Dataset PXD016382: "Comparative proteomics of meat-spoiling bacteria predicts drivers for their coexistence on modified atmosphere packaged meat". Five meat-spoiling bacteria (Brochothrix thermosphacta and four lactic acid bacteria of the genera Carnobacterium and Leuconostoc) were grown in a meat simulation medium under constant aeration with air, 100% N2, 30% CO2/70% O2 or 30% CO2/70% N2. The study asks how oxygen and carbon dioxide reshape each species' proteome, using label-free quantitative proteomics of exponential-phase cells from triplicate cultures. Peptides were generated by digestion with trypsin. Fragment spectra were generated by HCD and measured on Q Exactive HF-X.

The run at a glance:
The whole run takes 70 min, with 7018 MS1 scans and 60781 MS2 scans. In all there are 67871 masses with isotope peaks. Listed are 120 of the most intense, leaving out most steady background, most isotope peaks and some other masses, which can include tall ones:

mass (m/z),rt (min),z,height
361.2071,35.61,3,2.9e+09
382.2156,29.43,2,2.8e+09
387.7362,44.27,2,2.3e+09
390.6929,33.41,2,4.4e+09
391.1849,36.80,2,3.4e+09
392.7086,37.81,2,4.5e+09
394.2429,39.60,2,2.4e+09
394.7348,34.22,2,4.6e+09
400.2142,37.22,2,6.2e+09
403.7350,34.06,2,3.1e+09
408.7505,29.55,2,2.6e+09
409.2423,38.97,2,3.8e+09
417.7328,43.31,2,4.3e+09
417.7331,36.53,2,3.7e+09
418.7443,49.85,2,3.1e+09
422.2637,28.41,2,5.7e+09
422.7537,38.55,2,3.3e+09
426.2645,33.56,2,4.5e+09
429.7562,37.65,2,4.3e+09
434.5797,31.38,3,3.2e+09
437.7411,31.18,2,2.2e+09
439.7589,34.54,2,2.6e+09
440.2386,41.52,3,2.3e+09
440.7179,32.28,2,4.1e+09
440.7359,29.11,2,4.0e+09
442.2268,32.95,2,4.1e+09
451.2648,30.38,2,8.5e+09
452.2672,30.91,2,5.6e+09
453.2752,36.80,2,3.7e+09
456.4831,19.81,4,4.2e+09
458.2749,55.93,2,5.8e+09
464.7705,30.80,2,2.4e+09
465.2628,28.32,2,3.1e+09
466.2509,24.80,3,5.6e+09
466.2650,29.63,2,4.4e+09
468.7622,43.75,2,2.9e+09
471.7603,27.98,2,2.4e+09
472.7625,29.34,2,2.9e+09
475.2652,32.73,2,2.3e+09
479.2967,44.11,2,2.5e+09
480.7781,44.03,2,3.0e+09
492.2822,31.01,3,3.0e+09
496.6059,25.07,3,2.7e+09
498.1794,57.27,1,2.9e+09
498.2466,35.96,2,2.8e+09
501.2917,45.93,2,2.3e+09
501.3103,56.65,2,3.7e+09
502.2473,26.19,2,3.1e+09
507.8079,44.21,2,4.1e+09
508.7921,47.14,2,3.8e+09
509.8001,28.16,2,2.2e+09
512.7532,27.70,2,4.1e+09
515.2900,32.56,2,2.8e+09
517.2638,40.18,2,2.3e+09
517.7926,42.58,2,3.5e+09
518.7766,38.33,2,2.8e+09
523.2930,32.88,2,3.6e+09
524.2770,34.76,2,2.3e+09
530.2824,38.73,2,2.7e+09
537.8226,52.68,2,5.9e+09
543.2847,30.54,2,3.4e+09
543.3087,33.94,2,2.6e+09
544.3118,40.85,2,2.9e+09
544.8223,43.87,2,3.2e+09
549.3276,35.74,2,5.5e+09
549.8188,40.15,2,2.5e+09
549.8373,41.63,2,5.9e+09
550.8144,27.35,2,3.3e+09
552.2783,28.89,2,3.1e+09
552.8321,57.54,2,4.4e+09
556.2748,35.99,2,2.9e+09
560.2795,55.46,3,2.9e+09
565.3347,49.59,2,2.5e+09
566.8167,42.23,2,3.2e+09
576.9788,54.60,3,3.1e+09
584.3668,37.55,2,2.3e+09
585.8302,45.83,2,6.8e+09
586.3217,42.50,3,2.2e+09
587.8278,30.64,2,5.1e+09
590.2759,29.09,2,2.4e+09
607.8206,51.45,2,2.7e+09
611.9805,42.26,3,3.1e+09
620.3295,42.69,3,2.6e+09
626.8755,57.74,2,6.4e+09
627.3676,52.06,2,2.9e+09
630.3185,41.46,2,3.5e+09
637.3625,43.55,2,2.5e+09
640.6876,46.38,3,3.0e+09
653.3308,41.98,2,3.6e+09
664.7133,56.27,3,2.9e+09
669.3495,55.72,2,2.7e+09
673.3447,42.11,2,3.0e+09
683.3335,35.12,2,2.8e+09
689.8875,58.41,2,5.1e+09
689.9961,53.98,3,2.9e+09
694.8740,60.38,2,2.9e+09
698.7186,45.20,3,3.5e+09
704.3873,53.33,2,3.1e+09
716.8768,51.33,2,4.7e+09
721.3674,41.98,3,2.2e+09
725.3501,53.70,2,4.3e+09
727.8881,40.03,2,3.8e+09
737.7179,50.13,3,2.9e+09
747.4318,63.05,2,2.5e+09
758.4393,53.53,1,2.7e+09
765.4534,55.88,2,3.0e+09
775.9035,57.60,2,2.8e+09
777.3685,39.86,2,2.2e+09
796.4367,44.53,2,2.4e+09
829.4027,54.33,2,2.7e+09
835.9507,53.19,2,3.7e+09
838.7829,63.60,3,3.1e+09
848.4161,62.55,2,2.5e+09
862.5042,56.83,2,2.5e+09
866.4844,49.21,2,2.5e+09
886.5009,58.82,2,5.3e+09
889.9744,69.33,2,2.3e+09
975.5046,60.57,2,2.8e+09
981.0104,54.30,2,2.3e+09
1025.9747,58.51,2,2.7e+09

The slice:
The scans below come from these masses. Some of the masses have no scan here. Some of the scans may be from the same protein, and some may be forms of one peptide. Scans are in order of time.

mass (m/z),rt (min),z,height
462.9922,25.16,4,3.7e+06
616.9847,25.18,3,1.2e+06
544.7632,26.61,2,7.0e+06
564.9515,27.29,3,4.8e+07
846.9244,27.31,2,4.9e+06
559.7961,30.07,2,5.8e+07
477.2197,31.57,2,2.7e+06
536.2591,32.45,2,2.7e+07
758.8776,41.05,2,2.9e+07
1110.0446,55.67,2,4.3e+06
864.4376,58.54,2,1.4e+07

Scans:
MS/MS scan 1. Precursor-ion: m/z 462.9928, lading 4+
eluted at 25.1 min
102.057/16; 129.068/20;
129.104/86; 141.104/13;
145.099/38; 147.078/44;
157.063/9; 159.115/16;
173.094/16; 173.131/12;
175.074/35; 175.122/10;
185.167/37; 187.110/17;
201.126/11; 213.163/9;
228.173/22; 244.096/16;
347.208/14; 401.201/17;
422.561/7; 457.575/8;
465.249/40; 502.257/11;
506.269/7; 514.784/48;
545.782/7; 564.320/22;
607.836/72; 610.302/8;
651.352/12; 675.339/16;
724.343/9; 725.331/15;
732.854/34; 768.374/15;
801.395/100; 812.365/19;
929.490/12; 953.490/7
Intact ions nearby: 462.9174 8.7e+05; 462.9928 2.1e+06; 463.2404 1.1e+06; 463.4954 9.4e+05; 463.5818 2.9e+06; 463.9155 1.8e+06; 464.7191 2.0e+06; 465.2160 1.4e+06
Candidate: IVTADGTTHNYNTTGKR - 90%
Explained peaks:
185.167 → a2
732.854 → y13(2+)
675.339 → y12(2+)
768.374 → y14(2+)
175.122 → y1
724.343 → y13-17(2+)
213.163 → b2
953.490 → y8
545.782 → y9(2+)

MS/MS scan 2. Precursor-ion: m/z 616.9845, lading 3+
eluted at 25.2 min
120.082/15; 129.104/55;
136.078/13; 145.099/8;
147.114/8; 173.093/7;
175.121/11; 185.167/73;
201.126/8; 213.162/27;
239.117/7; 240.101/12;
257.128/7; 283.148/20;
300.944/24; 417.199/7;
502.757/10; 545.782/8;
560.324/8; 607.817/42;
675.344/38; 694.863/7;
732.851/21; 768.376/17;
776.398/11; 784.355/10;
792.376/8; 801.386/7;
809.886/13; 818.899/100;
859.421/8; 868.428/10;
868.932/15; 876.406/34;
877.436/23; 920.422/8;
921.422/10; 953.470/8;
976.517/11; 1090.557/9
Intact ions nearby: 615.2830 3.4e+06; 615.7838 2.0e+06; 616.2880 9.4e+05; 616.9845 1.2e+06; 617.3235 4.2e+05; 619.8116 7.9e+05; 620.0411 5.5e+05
Same neutral mass as scan 1, in a different charge state and at about the same time. Recurring here: that scan's b2, y1, y9(2+), y12(2+), y13(2+) and y14(2+).
Candidate: IVTADGTTHNYNTTGKR - 99%
Explained peaks:
818.899 → y15(2+)
185.167 → a2
675.344 → y12(2+)
213.162 → b2
732.851 → y13(2+)
768.376 → y14(2+)
868.932 → y16(2+) M+1
136.078 → imm. Y
809.886 → y15-18(2+)
175.121 → y1
868.428 → y16(2+)
1090.557 → y9
859.421 → y16-18(2+)
145.099 → internal TA-28
545.782 → y9(2+)
201.126 → internal VT
239.117 → internal TH
173.093 → internal TA

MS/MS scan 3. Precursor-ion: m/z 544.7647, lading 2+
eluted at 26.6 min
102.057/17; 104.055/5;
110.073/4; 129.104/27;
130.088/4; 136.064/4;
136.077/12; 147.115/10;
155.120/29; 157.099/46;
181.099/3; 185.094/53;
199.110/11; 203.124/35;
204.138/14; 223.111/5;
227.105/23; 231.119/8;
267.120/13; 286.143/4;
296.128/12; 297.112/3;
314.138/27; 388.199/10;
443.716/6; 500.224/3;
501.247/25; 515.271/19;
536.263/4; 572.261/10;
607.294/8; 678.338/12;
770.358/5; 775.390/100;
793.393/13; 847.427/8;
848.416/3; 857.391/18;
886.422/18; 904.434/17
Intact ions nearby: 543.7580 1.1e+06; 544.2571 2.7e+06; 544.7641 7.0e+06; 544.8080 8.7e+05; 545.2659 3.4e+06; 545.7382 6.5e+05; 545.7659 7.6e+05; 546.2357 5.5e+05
Candidate: VMSYAM(ox)QNK with an M+1 precursor - 65%; SPEFTDHQK - 10%
Explained peaks under the best match:
203.124 → a2
129.104 → y1-18
857.391 → y7
793.393 → y7-64
136.077 → imm. Y
147.115 → y1
231.119 → b2
607.294 → y5
770.358 → y6
104.055 → imm. M
130.088 → y1-17

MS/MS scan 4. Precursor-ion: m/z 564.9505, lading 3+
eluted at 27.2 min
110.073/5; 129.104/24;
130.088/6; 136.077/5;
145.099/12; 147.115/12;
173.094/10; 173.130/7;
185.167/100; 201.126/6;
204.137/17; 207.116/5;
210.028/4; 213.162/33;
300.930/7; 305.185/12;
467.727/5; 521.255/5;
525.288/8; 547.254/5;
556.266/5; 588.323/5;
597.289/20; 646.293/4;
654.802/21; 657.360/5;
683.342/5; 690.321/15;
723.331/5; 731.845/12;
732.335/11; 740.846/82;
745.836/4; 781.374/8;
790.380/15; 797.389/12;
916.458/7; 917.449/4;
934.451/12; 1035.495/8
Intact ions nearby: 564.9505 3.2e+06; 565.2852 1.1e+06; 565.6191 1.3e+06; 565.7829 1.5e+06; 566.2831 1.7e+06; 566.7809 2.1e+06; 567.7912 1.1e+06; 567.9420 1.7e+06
Relative to scan 2, this peptide measures about 156.10 Da lighter. Recurring here: that scan's b2. Shifted by that mass, divided by the ion's charge: that scan's y9 to 934.451 (y8 here), y9(2+) to 467.727 (y8(2+) here), y12(2+) to 597.289 (y11(2+) here), y13(2+) to 654.802 (y12(2+) here), y14(2+) to 690.321 (y13(2+) here).
Candidate: IVTADGTTHNYNTTGK - 99%
Explained peaks:
185.167 → a2
740.846 → y14(2+)
213.162 → b2
129.104 → y1-18
654.802 → y12(2+)
597.289 → y11(2+)
204.137 → y2
690.321 → y13(2+)
790.380 → y15(2+)
147.115 → y1
731.845 → y14-18(2+)
145.099 → internal TA-28
797.389 → y7
305.185 → y3
934.451 → y8
732.335 → y14-17(2+)
173.094 → internal TA
1035.495 → y9
781.374 → y15-18(2+)
173.130 → internal VT-28
201.126 → internal VT
130.088 → y1-17
110.073 → imm. H
136.077 → imm. Y
683.342 → y6
467.727 → y8(2+)
646.293 → y12-17(2+)

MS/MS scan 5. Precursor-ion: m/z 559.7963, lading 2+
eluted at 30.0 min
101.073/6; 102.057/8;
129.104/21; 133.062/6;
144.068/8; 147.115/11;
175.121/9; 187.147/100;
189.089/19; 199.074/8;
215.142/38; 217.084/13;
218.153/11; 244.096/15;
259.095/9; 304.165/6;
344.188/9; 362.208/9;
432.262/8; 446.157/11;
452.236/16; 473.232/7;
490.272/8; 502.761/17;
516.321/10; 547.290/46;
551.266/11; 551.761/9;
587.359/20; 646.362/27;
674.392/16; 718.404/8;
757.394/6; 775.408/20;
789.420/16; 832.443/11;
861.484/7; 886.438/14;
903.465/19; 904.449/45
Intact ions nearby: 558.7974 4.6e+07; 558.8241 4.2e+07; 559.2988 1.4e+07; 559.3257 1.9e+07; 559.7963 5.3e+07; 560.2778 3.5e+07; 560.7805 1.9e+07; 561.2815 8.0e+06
Candidate: TLEEVGGASAGK - 99%
Explained peaks:
187.147 → a2
547.290 → y7
904.449 → y10
215.142 → b2
646.362 → y8
129.104 → y1-18
775.408 → y9
886.438 → y10-18
147.115 → y1
344.188 → b3
362.208 → y4
259.095 → internal EE
102.057 → imm. E
490.272 → y6
473.232 → b4
757.394 → y9-18
Further peaks fit a co-eluting peptide: ASENMAAQVAK [z=2] - y2 218.153, y5 516.321, y6 587.359, y7 718.404, y8 832.443

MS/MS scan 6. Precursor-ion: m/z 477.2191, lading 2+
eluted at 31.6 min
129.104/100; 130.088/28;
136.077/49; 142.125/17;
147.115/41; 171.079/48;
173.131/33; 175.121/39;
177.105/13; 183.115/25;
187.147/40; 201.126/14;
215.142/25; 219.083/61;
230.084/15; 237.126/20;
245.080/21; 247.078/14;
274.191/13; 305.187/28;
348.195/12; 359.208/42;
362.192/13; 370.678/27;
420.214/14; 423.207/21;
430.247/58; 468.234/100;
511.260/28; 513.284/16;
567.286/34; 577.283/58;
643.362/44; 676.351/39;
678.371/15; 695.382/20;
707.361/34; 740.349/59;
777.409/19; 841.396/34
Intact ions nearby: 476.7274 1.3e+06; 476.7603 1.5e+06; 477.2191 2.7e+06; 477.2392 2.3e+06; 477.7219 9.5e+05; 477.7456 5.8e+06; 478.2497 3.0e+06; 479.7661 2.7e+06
Candidate: DMGNITM(ox)R - 90%
Explained peaks:
219.083 → a2
175.121 → y1
707.361 → y6
423.207 → y3
247.078 → b2

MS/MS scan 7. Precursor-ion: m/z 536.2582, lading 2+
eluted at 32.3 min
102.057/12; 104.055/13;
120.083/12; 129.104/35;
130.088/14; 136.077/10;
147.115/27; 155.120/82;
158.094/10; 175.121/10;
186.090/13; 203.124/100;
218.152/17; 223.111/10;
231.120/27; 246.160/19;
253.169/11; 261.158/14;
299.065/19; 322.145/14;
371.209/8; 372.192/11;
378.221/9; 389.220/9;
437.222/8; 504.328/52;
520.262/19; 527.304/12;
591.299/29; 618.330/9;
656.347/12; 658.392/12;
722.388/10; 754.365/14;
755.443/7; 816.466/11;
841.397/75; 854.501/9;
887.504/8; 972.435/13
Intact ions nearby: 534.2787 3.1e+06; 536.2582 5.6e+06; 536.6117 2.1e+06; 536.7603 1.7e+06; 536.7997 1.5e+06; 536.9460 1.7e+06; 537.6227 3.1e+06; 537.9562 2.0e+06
Candidate: VMSYAMQNK - 99%
Explained peaks:
203.124 → a2
841.397 → y7
129.104 → y1-18
591.299 → y5
147.115 → y1
231.120 → b2
520.262 → y4
261.158 → y2
322.145 → internal SYA
130.088 → y1-17
754.365 → y6
104.055 → imm. M
972.435 → y8
372.192 → y3-17
136.077 → imm. Y
389.220 → y3
371.209 → y3-18

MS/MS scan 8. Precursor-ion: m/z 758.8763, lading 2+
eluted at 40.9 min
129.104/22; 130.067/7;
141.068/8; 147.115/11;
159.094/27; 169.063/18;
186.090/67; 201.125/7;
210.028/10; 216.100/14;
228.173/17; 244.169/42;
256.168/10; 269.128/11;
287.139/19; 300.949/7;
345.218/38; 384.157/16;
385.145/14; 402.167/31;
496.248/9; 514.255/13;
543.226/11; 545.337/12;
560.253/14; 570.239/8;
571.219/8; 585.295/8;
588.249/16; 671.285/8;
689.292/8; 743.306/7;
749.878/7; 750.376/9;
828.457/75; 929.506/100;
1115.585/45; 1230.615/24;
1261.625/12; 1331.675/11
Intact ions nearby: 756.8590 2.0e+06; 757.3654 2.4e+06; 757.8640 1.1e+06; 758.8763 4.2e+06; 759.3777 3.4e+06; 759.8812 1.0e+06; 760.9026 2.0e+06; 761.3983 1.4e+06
Candidate: ANTDWTAPDTVTPK - 99%
Explained peaks:
929.506 → y9
828.457 → y8
186.090 → b2
1115.585 → y10
244.169 → y2
345.218 → y3
402.167 → b4
159.094 → imm. W
1230.615 → y11
129.104 → y1-18
287.139 → b3
169.063 → b2-17
588.249 → b5
384.157 → b4-18
216.100 → internal NT
560.253 → a5
514.255 → internal PDTVT
545.337 → y5
269.128 → b3-18
1331.675 → y12
147.115 → y1
750.376 → precursor-18(2+) M+1
671.285 → b6-18
571.219 → b5-17
570.239 → b5-18
689.292 → b6
749.878 → precursor-18(2+)
201.125 → internal TV
743.306 → b7-17

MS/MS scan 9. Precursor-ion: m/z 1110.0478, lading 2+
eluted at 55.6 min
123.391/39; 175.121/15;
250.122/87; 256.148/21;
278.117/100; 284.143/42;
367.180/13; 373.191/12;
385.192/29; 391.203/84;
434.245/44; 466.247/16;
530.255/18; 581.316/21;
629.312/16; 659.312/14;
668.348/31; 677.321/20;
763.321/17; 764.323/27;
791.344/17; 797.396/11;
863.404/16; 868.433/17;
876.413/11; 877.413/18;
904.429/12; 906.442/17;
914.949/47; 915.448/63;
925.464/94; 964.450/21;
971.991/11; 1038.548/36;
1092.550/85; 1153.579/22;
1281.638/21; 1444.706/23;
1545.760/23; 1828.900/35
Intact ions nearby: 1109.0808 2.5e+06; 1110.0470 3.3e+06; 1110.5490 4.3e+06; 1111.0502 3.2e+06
Candidate: NYIPWTYQDLPAQYYQR - 99%
Explained peaks:
278.117 → b2
925.464 → y7
250.122 → a2
391.203 → b3
915.448 → y14(2+) M+1
914.949 → y14(2+)
284.143 → internal PW
1038.548 → y8
1828.900 → y14
385.192 → internal PWT
1444.706 → y11
1545.760 → y12
1153.579 → y9
1281.638 → y10
256.148 → internal PW-28
906.442 → y14-17(2+)
791.344 → internal PWTYQD
629.312 → y4
466.247 → y3
175.121 → y1
367.180 → internal PWT-18
373.191 → b3-18

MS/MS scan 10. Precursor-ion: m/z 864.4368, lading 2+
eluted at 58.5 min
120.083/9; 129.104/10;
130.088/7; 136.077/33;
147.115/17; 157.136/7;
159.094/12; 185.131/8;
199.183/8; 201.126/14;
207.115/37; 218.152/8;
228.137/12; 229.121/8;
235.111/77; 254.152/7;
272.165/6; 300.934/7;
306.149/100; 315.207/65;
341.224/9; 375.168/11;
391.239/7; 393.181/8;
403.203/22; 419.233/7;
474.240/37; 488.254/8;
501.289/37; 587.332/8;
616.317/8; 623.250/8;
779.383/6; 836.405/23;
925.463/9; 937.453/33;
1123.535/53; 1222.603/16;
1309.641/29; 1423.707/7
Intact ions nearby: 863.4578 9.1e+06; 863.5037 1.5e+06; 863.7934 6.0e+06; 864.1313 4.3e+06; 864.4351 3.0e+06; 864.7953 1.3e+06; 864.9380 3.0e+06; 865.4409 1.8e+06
Candidate: AYALSVWTGYDWPAK - 99%
Explained peaks:
306.149 → b3
235.111 → b2
315.207 → y3
1123.535 → y9
501.289 → y4
474.240 → internal SVWT
207.115 → a2
937.453 → y8
136.077 → imm. Y
1309.641 → y11
836.405 → y7
147.115 → y1
1222.603 → y10
201.126 → y2-17
159.094 → imm. W
129.104 → y1-18
218.152 → y2
616.317 → y5
488.254 → b5-18
587.332 → b6-18
185.131 → internal AL
391.239 → a4
157.136 → internal AL-28
254.152 → internal ALS-18
419.233 → b4
130.088 → y1-17
779.383 → y6
272.165 → internal ALS

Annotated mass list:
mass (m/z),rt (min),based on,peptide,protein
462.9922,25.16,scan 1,IVTADGTTHNYNTTGKR,Penicillin-binding protein (A0AB35FZD1)
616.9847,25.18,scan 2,IVTADGTTHNYNTTGKR,Penicillin-binding protein (A0AB35FZD1)
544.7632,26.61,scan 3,VMSYAM(ox)QNK with an M+1 precursor (uncertain),"Penicillin-binding protein (A0AB35FZD1), if the peptide is right"
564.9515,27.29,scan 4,IVTADGTTHNYNTTGK,Penicillin-binding protein (A0AB35FZD1)
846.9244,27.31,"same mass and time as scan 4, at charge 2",IVTADGTTHNYNTTGK,Penicillin-binding protein (A0AB35FZD1)
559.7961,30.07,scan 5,TLEEVGGASAGK,Penicillin-binding protein (A0AB35FZD1)
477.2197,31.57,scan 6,DMGNITM(ox)R,Penicillin-binding protein (A0AB35FZD1)
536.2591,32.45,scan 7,VMSYAMQNK,Penicillin-binding protein (A0AB35FZD1)
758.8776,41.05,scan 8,ANTDWTAPDTVTPK,Penicillin-binding protein (A0AB35FZD1)
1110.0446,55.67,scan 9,NYIPWTYQDLPAQYYQR,Penicillin-binding protein (A0AB35FZD1)
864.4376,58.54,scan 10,AYALSVWTGYDWPAK,Penicillin-binding protein (A0AB35FZD1)

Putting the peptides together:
- Scans 1, 2, 4, 5, 6, 7, 8, 9 and 10: 8 peptides of Penicillin-binding protein (KII88_04440, A0AB35FZD1). These scans cover residues 454-461, 475-486, 536-552 and 617-671 of its 722 residues. Scan 3 may belong here too.